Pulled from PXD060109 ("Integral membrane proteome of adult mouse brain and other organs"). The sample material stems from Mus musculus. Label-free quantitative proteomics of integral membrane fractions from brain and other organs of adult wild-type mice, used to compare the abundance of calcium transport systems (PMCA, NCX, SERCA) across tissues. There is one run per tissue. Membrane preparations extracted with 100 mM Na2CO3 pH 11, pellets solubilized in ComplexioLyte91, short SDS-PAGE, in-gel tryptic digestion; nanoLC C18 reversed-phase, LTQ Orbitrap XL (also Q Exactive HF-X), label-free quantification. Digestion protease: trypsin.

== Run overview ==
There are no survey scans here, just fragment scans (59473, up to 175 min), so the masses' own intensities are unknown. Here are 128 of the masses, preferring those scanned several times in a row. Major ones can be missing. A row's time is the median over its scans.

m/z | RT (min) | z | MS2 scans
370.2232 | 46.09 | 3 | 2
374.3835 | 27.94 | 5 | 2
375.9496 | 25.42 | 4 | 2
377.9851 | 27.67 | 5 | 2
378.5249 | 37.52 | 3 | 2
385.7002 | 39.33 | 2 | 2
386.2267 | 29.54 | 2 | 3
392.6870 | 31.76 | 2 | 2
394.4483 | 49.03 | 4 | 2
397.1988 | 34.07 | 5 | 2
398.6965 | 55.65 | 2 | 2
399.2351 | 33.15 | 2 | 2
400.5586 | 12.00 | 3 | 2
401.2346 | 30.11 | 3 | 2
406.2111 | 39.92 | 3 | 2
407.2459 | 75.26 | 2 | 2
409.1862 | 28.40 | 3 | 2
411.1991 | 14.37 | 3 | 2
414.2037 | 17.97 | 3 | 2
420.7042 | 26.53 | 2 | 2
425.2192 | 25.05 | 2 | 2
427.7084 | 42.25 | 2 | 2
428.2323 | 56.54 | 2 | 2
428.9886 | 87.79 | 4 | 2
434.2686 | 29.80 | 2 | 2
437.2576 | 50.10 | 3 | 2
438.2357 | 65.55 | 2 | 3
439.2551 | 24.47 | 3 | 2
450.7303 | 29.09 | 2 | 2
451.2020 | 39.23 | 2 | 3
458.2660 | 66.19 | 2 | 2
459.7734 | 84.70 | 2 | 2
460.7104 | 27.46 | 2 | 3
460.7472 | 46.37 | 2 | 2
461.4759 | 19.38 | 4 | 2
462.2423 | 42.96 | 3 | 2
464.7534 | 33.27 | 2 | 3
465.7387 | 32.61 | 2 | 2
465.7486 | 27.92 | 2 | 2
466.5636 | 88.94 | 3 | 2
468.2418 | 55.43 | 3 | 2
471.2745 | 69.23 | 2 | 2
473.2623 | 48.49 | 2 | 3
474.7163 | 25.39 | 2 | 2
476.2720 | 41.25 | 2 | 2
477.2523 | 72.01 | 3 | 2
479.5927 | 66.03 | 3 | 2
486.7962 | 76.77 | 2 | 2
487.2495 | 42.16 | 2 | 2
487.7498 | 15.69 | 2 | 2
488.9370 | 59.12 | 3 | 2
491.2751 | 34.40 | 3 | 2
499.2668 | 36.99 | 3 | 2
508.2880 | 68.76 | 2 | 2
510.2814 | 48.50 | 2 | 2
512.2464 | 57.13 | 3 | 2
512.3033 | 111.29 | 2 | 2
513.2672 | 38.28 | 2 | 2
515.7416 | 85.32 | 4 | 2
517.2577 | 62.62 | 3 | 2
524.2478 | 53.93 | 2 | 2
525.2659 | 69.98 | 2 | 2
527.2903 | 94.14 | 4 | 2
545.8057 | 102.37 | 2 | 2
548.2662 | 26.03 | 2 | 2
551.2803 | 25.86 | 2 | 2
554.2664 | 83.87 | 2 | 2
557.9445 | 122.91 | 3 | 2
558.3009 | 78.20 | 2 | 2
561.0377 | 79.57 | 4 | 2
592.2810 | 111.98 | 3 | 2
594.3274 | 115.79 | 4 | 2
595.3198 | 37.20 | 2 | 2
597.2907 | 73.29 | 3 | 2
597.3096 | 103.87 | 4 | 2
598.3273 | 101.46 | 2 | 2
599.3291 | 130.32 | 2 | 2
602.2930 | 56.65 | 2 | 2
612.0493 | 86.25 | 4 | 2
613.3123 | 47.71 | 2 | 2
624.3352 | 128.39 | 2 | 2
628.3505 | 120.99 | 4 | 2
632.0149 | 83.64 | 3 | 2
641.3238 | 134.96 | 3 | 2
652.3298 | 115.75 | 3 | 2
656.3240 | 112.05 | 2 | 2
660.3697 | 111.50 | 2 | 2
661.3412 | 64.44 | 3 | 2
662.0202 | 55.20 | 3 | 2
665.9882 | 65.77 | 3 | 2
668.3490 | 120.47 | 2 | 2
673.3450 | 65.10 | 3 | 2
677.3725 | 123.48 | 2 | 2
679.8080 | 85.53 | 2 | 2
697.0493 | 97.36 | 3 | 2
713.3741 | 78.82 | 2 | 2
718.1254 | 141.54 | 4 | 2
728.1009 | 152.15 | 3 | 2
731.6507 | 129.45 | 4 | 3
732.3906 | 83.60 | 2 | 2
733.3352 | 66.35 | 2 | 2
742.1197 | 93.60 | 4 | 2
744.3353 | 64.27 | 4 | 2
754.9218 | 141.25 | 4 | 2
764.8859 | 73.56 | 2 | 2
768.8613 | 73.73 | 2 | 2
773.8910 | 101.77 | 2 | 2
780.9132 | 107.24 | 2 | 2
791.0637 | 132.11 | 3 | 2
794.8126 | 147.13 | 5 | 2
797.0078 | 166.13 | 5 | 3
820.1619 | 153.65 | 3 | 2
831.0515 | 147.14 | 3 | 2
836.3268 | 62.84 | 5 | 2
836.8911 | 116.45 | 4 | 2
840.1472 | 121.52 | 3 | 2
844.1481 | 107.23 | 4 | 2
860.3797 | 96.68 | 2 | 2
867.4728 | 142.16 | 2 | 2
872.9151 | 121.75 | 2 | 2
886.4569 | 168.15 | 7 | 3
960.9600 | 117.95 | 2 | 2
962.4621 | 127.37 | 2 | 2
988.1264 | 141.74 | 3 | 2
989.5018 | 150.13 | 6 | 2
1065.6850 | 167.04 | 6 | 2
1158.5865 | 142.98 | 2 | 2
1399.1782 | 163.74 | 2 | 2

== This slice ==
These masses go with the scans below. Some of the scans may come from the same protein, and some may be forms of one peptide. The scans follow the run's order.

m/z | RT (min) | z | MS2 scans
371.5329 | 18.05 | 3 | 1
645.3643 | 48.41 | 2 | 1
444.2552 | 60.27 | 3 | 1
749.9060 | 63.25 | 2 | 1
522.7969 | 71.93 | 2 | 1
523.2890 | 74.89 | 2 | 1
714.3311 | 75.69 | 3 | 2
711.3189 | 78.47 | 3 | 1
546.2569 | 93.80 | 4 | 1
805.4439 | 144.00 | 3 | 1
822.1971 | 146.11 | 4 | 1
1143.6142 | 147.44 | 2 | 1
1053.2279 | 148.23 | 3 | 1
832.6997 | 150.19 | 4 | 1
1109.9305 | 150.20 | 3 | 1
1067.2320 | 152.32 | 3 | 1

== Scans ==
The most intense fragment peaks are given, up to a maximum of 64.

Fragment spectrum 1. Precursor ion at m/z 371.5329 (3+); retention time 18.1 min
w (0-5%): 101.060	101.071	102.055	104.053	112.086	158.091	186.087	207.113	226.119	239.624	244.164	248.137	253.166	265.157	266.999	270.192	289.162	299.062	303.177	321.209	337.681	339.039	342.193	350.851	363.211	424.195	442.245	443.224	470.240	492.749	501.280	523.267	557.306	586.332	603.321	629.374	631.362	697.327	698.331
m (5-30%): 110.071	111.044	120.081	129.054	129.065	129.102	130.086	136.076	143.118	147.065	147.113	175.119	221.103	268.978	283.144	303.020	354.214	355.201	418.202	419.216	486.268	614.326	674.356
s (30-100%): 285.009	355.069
Best candidate: KFYAK[Carbamidomethyl]ENR
Conf.: uncertain
Fragment assignments:
mz,ion
175.119,y1
289.162,y2
418.202,y3
603.321,y4
674.356,y5
337.681,y5^2
419.216,y6^2
492.749,y7^2
158.091,y1-NH3
102.055,immonium E
112.086,immonium R-NH3
120.081,immonium F
136.076,immonium Y

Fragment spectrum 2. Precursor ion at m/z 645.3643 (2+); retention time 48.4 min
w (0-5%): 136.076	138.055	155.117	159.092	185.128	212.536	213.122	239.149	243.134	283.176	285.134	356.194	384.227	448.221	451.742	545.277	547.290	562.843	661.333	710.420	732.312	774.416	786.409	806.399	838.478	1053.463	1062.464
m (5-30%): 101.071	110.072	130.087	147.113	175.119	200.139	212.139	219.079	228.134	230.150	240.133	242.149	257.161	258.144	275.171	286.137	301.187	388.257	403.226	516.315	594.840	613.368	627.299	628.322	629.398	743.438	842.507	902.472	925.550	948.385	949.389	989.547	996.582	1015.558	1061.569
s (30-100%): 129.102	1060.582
Best candidate: TKAM[Oxidation]VNLQIQK
Conf.: secure
Fragment assignments:
mz,ion
147.113,y1
275.171,y2
388.257,y3
516.315,y4
629.398,y5
743.438,y6
842.507,y7
989.547,y8
1060.582,y9
594.840,y10^2
230.150,b2
301.187,b3
448.221,b4
547.290,b5
661.333,b6
774.416,b7
902.472,b8
451.742,b8^2
1015.558,b9
129.102,y1-H2O
130.087,y1-NH3
257.161,y2-H2O
258.144,y2-NH3
925.550,y8-CH4SO
996.582,y9-CH4SO
562.843,y10-CH4SO^2
212.139,b2-H2O
213.122,b2-NH3
283.176,b3-H2O
384.227,b4-CH4SO
710.420,b7-CH4SO
838.478,b8-CH4SO
613.368,parent-CH4SO^2
200.139,int. KA
219.079,int. AM[Oxidation]
228.134,int. NL
242.149,int. LQ
356.194,int. NLQ
101.071,immonium Q

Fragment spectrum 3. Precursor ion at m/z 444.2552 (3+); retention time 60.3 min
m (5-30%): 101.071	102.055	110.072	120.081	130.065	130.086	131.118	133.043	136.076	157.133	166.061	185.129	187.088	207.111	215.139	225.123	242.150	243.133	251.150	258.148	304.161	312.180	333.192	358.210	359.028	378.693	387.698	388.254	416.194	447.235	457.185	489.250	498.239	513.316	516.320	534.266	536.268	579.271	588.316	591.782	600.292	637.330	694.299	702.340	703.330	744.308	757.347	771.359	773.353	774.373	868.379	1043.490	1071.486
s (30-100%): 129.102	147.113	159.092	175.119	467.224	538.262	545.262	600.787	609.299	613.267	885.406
Best candidate: TK[Carbamidomethyl]AMVNLQIQK
Conf.: outside chance
Also possible: [Carbamidomethyl]-TKAMVNLQIQK - outside chance
Too few site-determining ions to place the modification firmly.
Fragment assignments (top candidate):
mz,ion
147.113,y1
388.254,y3
516.320,y4
358.210,b3
489.250,b4
588.316,b5
129.102,y1-H2O
130.086,y1-NH3
258.148,y2-NH3
101.071,immonium Q

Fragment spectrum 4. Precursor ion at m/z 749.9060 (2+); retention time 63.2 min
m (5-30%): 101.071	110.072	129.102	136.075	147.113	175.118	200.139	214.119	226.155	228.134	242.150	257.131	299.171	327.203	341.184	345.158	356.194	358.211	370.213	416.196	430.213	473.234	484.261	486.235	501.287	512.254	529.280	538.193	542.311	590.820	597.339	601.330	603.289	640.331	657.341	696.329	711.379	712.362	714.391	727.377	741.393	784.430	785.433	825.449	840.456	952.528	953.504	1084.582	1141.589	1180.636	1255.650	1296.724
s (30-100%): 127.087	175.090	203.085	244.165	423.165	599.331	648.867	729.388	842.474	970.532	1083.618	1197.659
Best candidate: AMVNLQIQKDNPK
Conf.: secure
Fragment assignments:
mz,ion
147.113,y1
244.165,y2
358.211,y3
473.234,y4
601.330,y5
729.388,y6
842.474,y7
970.532,y8
1083.618,y9
542.311,y9^2
1197.659,y10
599.331,y10^2
1296.724,y11
648.867,y11^2
714.391,y12^2
203.085,b2
416.196,b4
529.280,b5
657.341,b6
1255.650,b11
129.102,y1-H2O
226.155,y2-H2O
341.184,y3-NH3
711.379,y6-H2O
712.362,y6-NH3
356.194,y6-H2O^2
825.449,y7-NH3
952.528,y8-H2O
953.504,y8-NH3
1180.636,y10-NH3
590.820,y10-NH3^2
512.254,b5-NH3
175.090,a2
501.287,a5
741.393,parent-NH3^2
200.139,int. NL-CO
214.119,int. VN
228.134,int. NL
242.150,int. LQ
327.203,int. VNL
345.158,int. MVN
101.071,immonium Q

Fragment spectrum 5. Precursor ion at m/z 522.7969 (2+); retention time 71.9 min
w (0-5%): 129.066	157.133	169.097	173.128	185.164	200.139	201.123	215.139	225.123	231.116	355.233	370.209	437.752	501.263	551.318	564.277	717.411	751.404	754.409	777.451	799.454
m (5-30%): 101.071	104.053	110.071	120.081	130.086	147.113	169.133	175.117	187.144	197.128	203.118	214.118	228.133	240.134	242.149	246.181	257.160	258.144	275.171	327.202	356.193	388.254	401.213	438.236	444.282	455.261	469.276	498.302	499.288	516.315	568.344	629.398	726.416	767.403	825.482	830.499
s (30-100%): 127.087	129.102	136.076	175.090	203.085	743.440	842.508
Compared with scan 4, the neutral mass is about 454.22 Da lighter. The peaks in common include that scan's b2 and y1. Moved by the same mass: that scan's y6 to 275.171 (y2 here), y7 to 388.254 (y3 here), y8 to 516.315 (y4 here), y9 to 629.398 (y5 here), y10 to 743.440 (y6 here).
Best candidate: AMVNLQIQK
Conf.: secure
Fragment assignments:
mz,ion
147.113,y1
275.171,y2
388.254,y3
516.315,y4
629.398,y5
743.440,y6
842.508,y7
203.085,b2
129.102,y1-H2O
130.086,y1-NH3
257.160,y2-H2O
258.144,y2-NH3
498.302,y4-H2O
499.288,y4-NH3
726.416,y6-NH3
825.482,y7-NH3
175.090,a2
200.139,int. NL-CO
214.118,int. VN
228.133,int. NL
231.116,int. MV
242.149,int. LQ
327.202,int. VNL
355.233,int. LQI
356.193,int. NLQ
370.209,int. QIQ
455.261,int. VNLQ
469.276,int. NLQI
101.071,immonium Q
104.053,immonium M

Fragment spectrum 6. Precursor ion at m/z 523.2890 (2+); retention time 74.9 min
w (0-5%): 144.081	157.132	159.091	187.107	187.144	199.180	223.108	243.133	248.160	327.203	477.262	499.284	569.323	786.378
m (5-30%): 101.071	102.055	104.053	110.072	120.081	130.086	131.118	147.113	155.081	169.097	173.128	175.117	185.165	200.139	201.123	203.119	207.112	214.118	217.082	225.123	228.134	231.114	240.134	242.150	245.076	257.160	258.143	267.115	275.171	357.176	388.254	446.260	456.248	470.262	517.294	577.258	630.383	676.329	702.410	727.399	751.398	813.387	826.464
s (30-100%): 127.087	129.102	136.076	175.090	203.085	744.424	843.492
Against scan 5, the neutral mass is about 0.98 Da heavier. Shared peaks include that scan's b2, y1, y2 and y3. Shifted by that mass: scan 5's y4 to 517.294, y5 to 630.383, y6 to 744.424, y7 to 843.492.
Best candidate: AMVNLQ[Deamidated]IQK
Conf.: secure
Fragment assignments:
mz,ion
147.113,y1
275.171,y2
388.254,y3
517.294,y4
630.383,y5
744.424,y6
843.492,y7
203.085,b2
129.102,y1-H2O
130.086,y1-NH3
257.160,y2-H2O
258.143,y2-NH3
499.284,y4-H2O
727.399,y6-NH3
826.464,y7-NH3
175.090,a2
200.139,int. NL-CO
214.118,int. VN
228.134,int. NL
231.114,int. MV
242.150,int. IQ
243.133,int. LQ[Deamidated]
327.203,int. VNL
357.176,int. NLQ[Deamidated]
456.248,int. VNLQ[Deamidated]
470.262,int. NLQ[Deamidated]I
101.071,immonium Q
104.053,immonium M

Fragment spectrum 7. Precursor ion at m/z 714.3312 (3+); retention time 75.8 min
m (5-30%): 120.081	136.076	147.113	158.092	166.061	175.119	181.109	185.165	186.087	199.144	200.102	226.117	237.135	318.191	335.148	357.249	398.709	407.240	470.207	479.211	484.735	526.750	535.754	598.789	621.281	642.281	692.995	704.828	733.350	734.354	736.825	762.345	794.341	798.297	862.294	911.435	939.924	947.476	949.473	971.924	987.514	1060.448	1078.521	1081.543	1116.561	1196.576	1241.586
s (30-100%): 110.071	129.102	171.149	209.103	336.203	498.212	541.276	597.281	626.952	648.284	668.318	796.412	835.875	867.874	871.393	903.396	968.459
Best candidate: VVHAFDM[Oxidation]EDLGDKAVYC[Carbamidomethyl]R
Conf.: secure
Fragment assignments:
mz,ion
175.119,y1
335.148,y2
498.212,y3
597.281,y4
668.318,y5
796.412,y6
398.709,y6^2
911.435,y7
968.459,y8
484.735,y8^2
1081.543,y9
541.276,y9^2
1196.576,y10
598.789,y10^2
736.825,y12^2
794.341,y13^2
867.874,y14^2
903.396,y15^2
971.924,y16^2
648.284,y16^3
199.144,b2
336.203,b3
407.240,b4
1060.448,b9
158.092,y1-NH3
704.828,y12-CH4SO^2
762.345,y13-CH4SO^2
835.875,y14-CH4SO^2
871.393,y15-CH4SO^2
939.924,y16-CH4SO^2
318.191,b3-H2O
171.149,a2
692.995,parent-CH4SO^3
181.109,int. HA-CO
209.103,int. HA
237.135,int. VH
110.071,immonium H
120.081,immonium F
136.076,immonium Y

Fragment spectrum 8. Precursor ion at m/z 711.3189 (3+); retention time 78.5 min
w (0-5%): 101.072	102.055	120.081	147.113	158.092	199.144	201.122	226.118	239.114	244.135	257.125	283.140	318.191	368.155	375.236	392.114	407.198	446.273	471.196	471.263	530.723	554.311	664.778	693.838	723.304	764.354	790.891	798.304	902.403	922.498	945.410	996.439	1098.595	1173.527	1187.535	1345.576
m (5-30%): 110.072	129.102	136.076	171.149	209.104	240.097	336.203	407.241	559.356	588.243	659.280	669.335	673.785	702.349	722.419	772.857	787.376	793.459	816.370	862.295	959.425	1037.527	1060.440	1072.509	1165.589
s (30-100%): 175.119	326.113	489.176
Compared with scan 7, this peptide measures about 9.04 Da lighter. Recurring here: scan 7's b2, b3, b4, b9 and y1. Moved by the same mass: scan 7's y2 to 326.113, y3 to 489.176, y4 to 588.243, y5 to 659.280, y6 to 787.376.
Best candidate: VVHAFDM[Oxidation]EDLGDKAVYC[Trioxidation]R
Conf.: probable
Fragment assignments:
mz,ion
175.119,y1
326.113,y2
489.176,y3
588.243,y4
659.280,y5
787.376,y6
902.403,y7
959.425,y8
1072.509,y9
1187.535,y10
199.144,b2
336.203,b3
407.241,b4
554.311,b5
669.335,b6
816.370,b7
945.410,b8
1060.440,b9
530.723,b9^2
1173.527,b10
1345.576,b12
772.857,b14^2
158.092,y1-NH3
723.304,y12-H2O^2
318.191,b3-H2O
996.439,b9-CH4SO
171.149,a2
209.104,int. HA
392.114,int. DM[Oxidation]E
471.196,int. HAFD
102.055,immonium E
110.072,immonium H
120.081,immonium F
136.076,immonium Y

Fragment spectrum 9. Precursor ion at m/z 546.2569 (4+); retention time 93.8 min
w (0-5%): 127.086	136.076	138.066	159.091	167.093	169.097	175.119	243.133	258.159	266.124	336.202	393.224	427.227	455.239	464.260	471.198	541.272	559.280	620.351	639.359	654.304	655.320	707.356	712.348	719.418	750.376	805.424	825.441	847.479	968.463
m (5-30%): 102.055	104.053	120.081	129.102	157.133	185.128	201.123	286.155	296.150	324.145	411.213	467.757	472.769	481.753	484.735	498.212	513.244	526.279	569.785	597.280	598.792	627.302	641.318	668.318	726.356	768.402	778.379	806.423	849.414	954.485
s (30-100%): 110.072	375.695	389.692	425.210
Best candidate: VVH[Carbamidomethyl]AFDMEDLGDKAVYC[Carbamidomethyl]R
Conf.: uncertain
Also possible: [Carbamidomethyl]-VVHAFDMEDLGDKAVYC[Carbamidomethyl]R - outside chance; VVHAFDMEDLGDK[Carbamidomethyl]AVYC[Carbamidomethyl]R - outside chance
Too few site-determining ions to place the modification firmly.
Fragment assignments (top candidate):
mz,ion
175.119,y1
498.212,y3
597.280,y4
668.318,y5
968.463,y8
484.735,y8^2
541.272,y9^2
598.792,y10^2
393.224,b3
464.260,b4
726.356,b6
654.304,y11-H2O^2
102.055,immonium E
104.053,immonium M
110.072,immonium H
120.081,immonium F
136.076,immonium Y

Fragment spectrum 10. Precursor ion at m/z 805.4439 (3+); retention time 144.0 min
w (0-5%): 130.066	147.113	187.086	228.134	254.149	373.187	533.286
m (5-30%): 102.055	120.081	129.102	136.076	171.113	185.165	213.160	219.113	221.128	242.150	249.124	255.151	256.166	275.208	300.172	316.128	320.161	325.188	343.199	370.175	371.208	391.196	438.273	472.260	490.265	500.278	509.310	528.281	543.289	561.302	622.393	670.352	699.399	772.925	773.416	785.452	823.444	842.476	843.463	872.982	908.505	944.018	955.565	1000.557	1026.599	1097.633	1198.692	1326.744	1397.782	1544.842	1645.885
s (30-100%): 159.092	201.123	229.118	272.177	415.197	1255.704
Best candidate: VEWIAAVTFAAGTAALGYLAYKK
Conf.: secure
Fragment assignments:
mz,ion
147.113,y1
275.208,y2
438.273,y3
509.310,y4
622.393,y5
785.452,y6
842.476,y7
955.565,y8
1026.599,y9
1097.633,y10
1198.692,y11
1255.704,y12
1326.744,y13
1397.782,y14
699.399,y14^2
1544.842,y15
772.925,y15^2
1645.885,y16
823.444,y16^2
872.982,y17^2
908.505,y18^2
944.018,y19^2
1000.557,y20^2
229.118,b2
415.197,b3
528.281,b4
670.352,b6
129.102,y1-H2O
201.123,a2
171.113,int. AV
219.113,int. FA
221.128,int. TF-CO
242.150,int. AAV
249.124,int. TF
256.166,int. IAA
272.177,int. WI-CO
300.172,int. WI
316.128,int. EW
320.161,int. TFA
343.199,int. AAVT
371.208,int. WIA
391.196,int. TFAA
102.055,immonium E
120.081,immonium F
136.076,immonium Y
159.092,immonium W

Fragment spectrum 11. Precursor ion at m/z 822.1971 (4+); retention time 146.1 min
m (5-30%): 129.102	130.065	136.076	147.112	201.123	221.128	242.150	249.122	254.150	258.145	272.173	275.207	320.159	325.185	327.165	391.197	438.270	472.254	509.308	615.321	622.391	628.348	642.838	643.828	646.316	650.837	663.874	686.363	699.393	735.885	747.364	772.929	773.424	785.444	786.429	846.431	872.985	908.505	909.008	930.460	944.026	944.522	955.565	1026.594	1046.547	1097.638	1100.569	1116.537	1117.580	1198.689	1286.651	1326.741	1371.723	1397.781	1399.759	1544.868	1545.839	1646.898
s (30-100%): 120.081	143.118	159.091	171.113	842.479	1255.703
Against scan 10, this peptide measures about 871.45 Da heavier. The peaks in common include that scan's y12, y13, y14, y14^2, y15^2, y17^2, y18^2 and y19^2. Shifted by that mass: that scan's b2 to 1100.569 (b11 here), b3 to 1286.651 (b12 here).
Best candidate: GLSSNSAVRVEWIAAVTFAAGTAALGYLAYKK
Conf.: secure
Fragment assignments:
mz,ion
147.112,y1
275.207,y2
438.270,y3
509.308,y4
622.391,y5
842.479,y7
955.565,y8
1026.594,y9
1097.638,y10
1198.689,y11
1255.703,y12
628.348,y12^2
1326.741,y13
663.874,y13^2
1397.781,y14
699.393,y14^2
772.929,y15^2
872.985,y17^2
908.505,y18^2
944.026,y19^2
171.113,b2
258.145,b3
1100.569,b11
1286.651,b12
643.828,b12^2
735.885,b14^2
129.102,y1-H2O
327.165,b4-H2O
143.118,a2
201.123,int. LS
221.128,int. TF-CO
242.150,int. AAV
249.122,int. TF
320.159,int. TFA
391.197,int. TFAA
120.081,immonium F
136.076,immonium Y
159.091,immonium W
773.424,y15^2 13C
909.008,y18^2 13C
944.522,y19^2 13C

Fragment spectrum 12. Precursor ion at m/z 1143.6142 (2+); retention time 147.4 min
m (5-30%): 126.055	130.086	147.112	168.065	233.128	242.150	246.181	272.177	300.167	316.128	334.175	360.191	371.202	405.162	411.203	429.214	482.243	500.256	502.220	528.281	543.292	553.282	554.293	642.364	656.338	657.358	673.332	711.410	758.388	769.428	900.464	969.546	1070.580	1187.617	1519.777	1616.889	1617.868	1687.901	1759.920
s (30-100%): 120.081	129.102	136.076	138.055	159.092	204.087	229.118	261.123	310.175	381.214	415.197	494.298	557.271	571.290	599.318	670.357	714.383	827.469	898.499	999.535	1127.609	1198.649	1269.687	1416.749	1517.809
Relative to scan 10, the neutral mass is about 128.10 Da lighter. The peaks in common include scan 10's b2, b3, b4, b6 and y1. Shifted by that mass: that scan's y3 to 310.175 (y2 here), y4 to 381.214 (y3 here), y5 to 494.298 (y4 here), y6 to 657.358 (y5 here), y7 to 714.383 (y6 here).
Best candidate: VEWIAAVTFAAGTAALGYLAYK
Conf.: secure
Fragment assignments:
mz,ion
147.112,y1
310.175,y2
381.214,y3
494.298,y4
657.358,y5
714.383,y6
827.469,y7
898.499,y8
969.546,y9
1070.580,y10
1127.609,y11
1198.649,y12
1269.687,y13
1416.749,y14
1517.809,y15
1616.889,y16
1687.901,y17
229.118,b2
415.197,b3
528.281,b4
599.318,b5
670.357,b6
769.428,b7
129.102,y1-H2O
130.086,y1-NH3
999.535,b9-H2O
642.364,a6
242.150,int. AAV
316.128,int. EW
334.175,int. LGY
411.203,int. EWI-H2O
429.214,int. EWI
120.081,immonium F
136.076,immonium Y
159.092,immonium W

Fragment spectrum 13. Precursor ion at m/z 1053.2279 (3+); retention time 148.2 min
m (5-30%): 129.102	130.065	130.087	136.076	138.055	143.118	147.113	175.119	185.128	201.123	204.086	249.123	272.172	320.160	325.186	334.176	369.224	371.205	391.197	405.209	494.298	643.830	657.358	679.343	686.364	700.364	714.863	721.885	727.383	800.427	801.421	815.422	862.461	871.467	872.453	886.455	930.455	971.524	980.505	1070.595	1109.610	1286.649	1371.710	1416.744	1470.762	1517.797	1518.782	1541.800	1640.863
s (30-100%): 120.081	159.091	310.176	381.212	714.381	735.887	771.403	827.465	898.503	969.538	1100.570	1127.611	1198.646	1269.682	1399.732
Compared with scan 11, the neutral mass is about 128.10 Da lighter. Recurring here: scan 11's b11, b12, b12^2, b14^2 and y1. Moved by the same mass: scan 11's y3 to 310.176 (y2 here), y4 to 381.212 (y3 here), y5 to 494.298 (y4 here), y7 to 714.381 (y6 here), y8 to 827.465 (y7 here).
Best candidate: GLSSNSAVRVEWIAAVTFAAGTAALGYLAYK
Conf.: secure
Fragment assignments:
mz,ion
147.113,y1
310.176,y2
381.212,y3
494.298,y4
657.358,y5
714.381,y6
827.465,y7
898.503,y8
969.538,y9
1070.595,y10
1127.611,y11
1198.646,y12
1269.682,y13
1416.744,y14
1517.797,y15
872.453,b9
971.524,b10
1100.570,b11
1286.649,b12
643.830,b12^2
1399.732,b13
700.364,b13^2
1470.762,b14
735.887,b14^2
1541.800,b15
771.403,b15^2
1640.863,b16
871.467,b17^2
980.505,b19^2
129.102,y1-H2O
130.087,y1-NH3
1109.610,y11-H2O
800.427,y16-NH3^2
727.383,b14-NH3^2
862.461,b17-H2O^2
143.118,a2
185.128,int. IA
201.123,int. LS
249.123,int. TF
320.160,int. TFA
334.176,int. LGY
371.205,int. WIA
391.197,int. TFAA
120.081,immonium F
136.076,immonium Y
159.091,immonium W

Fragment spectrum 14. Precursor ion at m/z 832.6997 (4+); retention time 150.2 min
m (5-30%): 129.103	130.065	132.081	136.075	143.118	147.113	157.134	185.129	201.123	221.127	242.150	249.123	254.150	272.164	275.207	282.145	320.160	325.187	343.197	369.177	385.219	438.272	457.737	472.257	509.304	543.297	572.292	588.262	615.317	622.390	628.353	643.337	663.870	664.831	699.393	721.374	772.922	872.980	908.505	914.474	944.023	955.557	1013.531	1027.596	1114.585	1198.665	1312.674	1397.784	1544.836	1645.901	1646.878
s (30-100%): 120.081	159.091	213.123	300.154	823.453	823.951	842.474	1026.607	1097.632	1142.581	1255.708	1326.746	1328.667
Against scan 11, the neutral mass is about 42.01 Da heavier. Shared peaks include that scan's y13, y13^2, y14, y14^2, y15^2, y17^2, y18^2 and y19^2. Moved by the same mass, divided by the ion's charge: scan 11's b2 to 213.123, b3 to 300.154, b11 to 1142.581, b12 to 1328.667, b12^2 to 664.831.
Best candidate: [Acetyl]-GLSSNSAVRVEWIAAVTFAAGTAALGYLAYKK
Conf.: secure
Fragment assignments:
mz,ion
147.113,y1
275.207,y2
438.272,y3
509.304,y4
622.390,y5
842.474,y7
955.557,y8
1026.607,y9
1097.632,y10
1198.665,y11
1255.708,y12
628.353,y12^2
1326.746,y13
663.870,y13^2
1397.784,y14
699.393,y14^2
1544.836,y15
772.922,y15^2
1645.901,y16
823.453,y16^2
872.980,y17^2
908.505,y18^2
944.023,y19^2
213.123,b2
300.154,b3
588.262,b6
914.474,b9
457.737,b9^2
1013.531,b10
1142.581,b11
1328.667,b12
664.831,b12^2
721.374,b13^2
129.103,y1-H2O
282.145,b3-H2O
369.177,b4-H2O
185.129,a2
272.164,a3
1114.585,a11
201.123,int. LS
221.127,int. TF-CO
242.150,int. AAV
249.123,int. TF
320.160,int. TFA
343.197,int. AAVT
385.219,int. RVE
120.081,immonium F
136.075,immonium Y
159.091,immonium W
823.951,y16^2 13C

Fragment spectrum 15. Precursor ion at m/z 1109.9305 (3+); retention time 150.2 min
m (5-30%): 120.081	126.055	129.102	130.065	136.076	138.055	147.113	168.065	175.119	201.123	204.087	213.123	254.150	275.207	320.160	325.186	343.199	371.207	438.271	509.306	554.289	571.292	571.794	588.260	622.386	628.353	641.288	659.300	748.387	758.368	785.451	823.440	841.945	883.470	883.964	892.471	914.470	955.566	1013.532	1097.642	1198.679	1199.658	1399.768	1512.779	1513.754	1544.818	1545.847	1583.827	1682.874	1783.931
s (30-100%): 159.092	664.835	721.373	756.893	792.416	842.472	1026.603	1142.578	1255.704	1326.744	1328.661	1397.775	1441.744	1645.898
Same neutral mass as scan 14, at another charge and at about the same time. Shared peaks include that scan's y10, y11, y12, y12^2, y13, y14, y16 and y16^2.
Best candidate: [Acetyl]-GLSSNSAVRVEWIAAVTFAAGTAALGYLAYKK
Conf.: secure
Fragment assignments:
mz,ion
147.113,y1
275.207,y2
438.271,y3
509.306,y4
622.386,y5
785.451,y6
842.472,y7
955.566,y8
1026.603,y9
1097.642,y10
1198.679,y11
1255.704,y12
628.353,y12^2
1326.744,y13
1397.775,y14
1645.898,y16
823.440,y16^2
213.123,b2
588.260,b6
659.300,b7
758.368,b8
914.470,b9
1013.532,b10
1142.578,b11
571.794,b11^2
1328.661,b12
664.835,b12^2
1441.744,b13
721.373,b13^2
1512.779,b14
756.893,b14^2
1583.827,b15
792.416,b15^2
1682.874,b16
841.945,b16^2
1783.931,b17
892.471,b17^2
129.102,y1-H2O
641.288,b7-H2O
748.387,b14-NH3^2
883.470,b17-H2O^2
883.964,b17-NH3^2
201.123,int. LS
320.160,int. TFA
343.199,int. AAVT
371.207,int. WIA
120.081,immonium F
136.076,immonium Y
159.092,immonium W

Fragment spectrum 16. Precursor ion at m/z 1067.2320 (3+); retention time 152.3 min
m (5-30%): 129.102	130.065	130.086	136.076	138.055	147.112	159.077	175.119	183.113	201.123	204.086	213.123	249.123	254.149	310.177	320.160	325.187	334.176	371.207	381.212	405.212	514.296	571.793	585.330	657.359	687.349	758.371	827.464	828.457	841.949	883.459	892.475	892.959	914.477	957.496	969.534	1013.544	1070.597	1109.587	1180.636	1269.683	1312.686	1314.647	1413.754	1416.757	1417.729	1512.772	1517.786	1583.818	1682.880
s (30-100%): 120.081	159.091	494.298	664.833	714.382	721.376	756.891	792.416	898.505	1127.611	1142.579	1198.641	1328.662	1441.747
Against scan 13, the neutral mass is about 42.01 Da heavier. Shared peaks include scan 13's y8, y9, y10, y11, y12, y13, y14 and y15. Shifted by that mass, divided by the ion's charge: scan 13's b9 to 914.477, b10 to 1013.544, b11 to 1142.579, b12 to 1328.662, b12^2 to 664.833.
Best candidate: [Acetyl]-GLSSNSAVRVEWIAAVTFAAGTAALGYLAYK
Conf.: secure
Fragment assignments:
mz,ion
147.112,y1
310.177,y2
381.212,y3
494.298,y4
657.359,y5
714.382,y6
827.464,y7
898.505,y8
969.534,y9
1070.597,y10
1127.611,y11
1198.641,y12
1269.683,y13
1416.757,y14
1517.786,y15
213.123,b2
758.371,b8
914.477,b9
1013.544,b10
1142.579,b11
571.793,b11^2
1328.662,b12
664.833,b12^2
1441.747,b13
721.376,b13^2
1512.772,b14
756.891,b14^2
1583.818,b15
792.416,b15^2
1682.880,b16
841.949,b16^2
892.475,b17^2
129.102,y1-H2O
130.086,y1-NH3
1109.587,y11-H2O
1180.636,y12-H2O
883.459,b17-H2O^2
957.496,b18-NH3^2
1413.754,a13
159.077,int. SA
183.113,int. LS-H2O
201.123,int. LS
249.123,int. TF
320.160,int. TFA
334.176,int. LGY
371.207,int. WIA
405.212,int. ALGY
120.081,immonium F
136.076,immonium Y
159.091,immonium W

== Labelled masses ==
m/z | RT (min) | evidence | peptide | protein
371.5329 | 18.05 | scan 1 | KFYAK[Carbamidomethyl]ENR (only a guess) | Cisd1, if the peptide is right
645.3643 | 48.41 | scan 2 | TKAM[Oxidation]VNLQIQK | Cisd1
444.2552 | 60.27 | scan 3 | TK[Carbamidomethyl]AMVNLQIQK (only a guess) | Cisd1, if the peptide is right
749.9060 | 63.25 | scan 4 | AMVNLQIQKDNPK | Cisd1
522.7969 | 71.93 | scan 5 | AMVNLQIQK | Cisd1
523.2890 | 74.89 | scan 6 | AMVNLQ[Deamidated]IQK | Cisd1
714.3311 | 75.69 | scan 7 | VVHAFDM[Oxidation]EDLGDKAVYC[Carbamidomethyl]R | Cisd1
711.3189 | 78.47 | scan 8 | VVHAFDM[Oxidation]EDLGDKAVYC[Trioxidation]R | Cisd1
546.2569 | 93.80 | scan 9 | VVH[Carbamidomethyl]AFDMEDLGDKAVYC[Carbamidomethyl]R (only a guess) | Cisd1, if the peptide is right
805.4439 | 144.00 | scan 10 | VEWIAAVTFAAGTAALGYLAYKK | Cisd1
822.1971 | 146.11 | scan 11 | GLSSNSAVRVEWIAAVTFAAGTAALGYLAYKK | Cisd1
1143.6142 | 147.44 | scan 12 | VEWIAAVTFAAGTAALGYLAYK | Cisd1
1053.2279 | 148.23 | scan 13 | GLSSNSAVRVEWIAAVTFAAGTAALGYLAYK | Cisd1
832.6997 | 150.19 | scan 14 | [Acetyl]-GLSSNSAVRVEWIAAVTFAAGTAALGYLAYKK | Cisd1
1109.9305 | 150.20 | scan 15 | [Acetyl]-GLSSNSAVRVEWIAAVTFAAGTAALGYLAYKK | Cisd1
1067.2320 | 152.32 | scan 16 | [Acetyl]-GLSSNSAVRVEWIAAVTFAAGTAALGYLAYK | Cisd1

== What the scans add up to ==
- Scans 2, 4, 5, 6, 7, 8, 10, 11, 12, 13, 14, 15 and 16: 8 peptides of CDGSH iron-sulfur domain-containing protein 1 (Cisd1, Q91WS0). These scans cover residues 2-33 and 41-73 of its 108 residues. Scans 1, 3 and 9 may belong here too.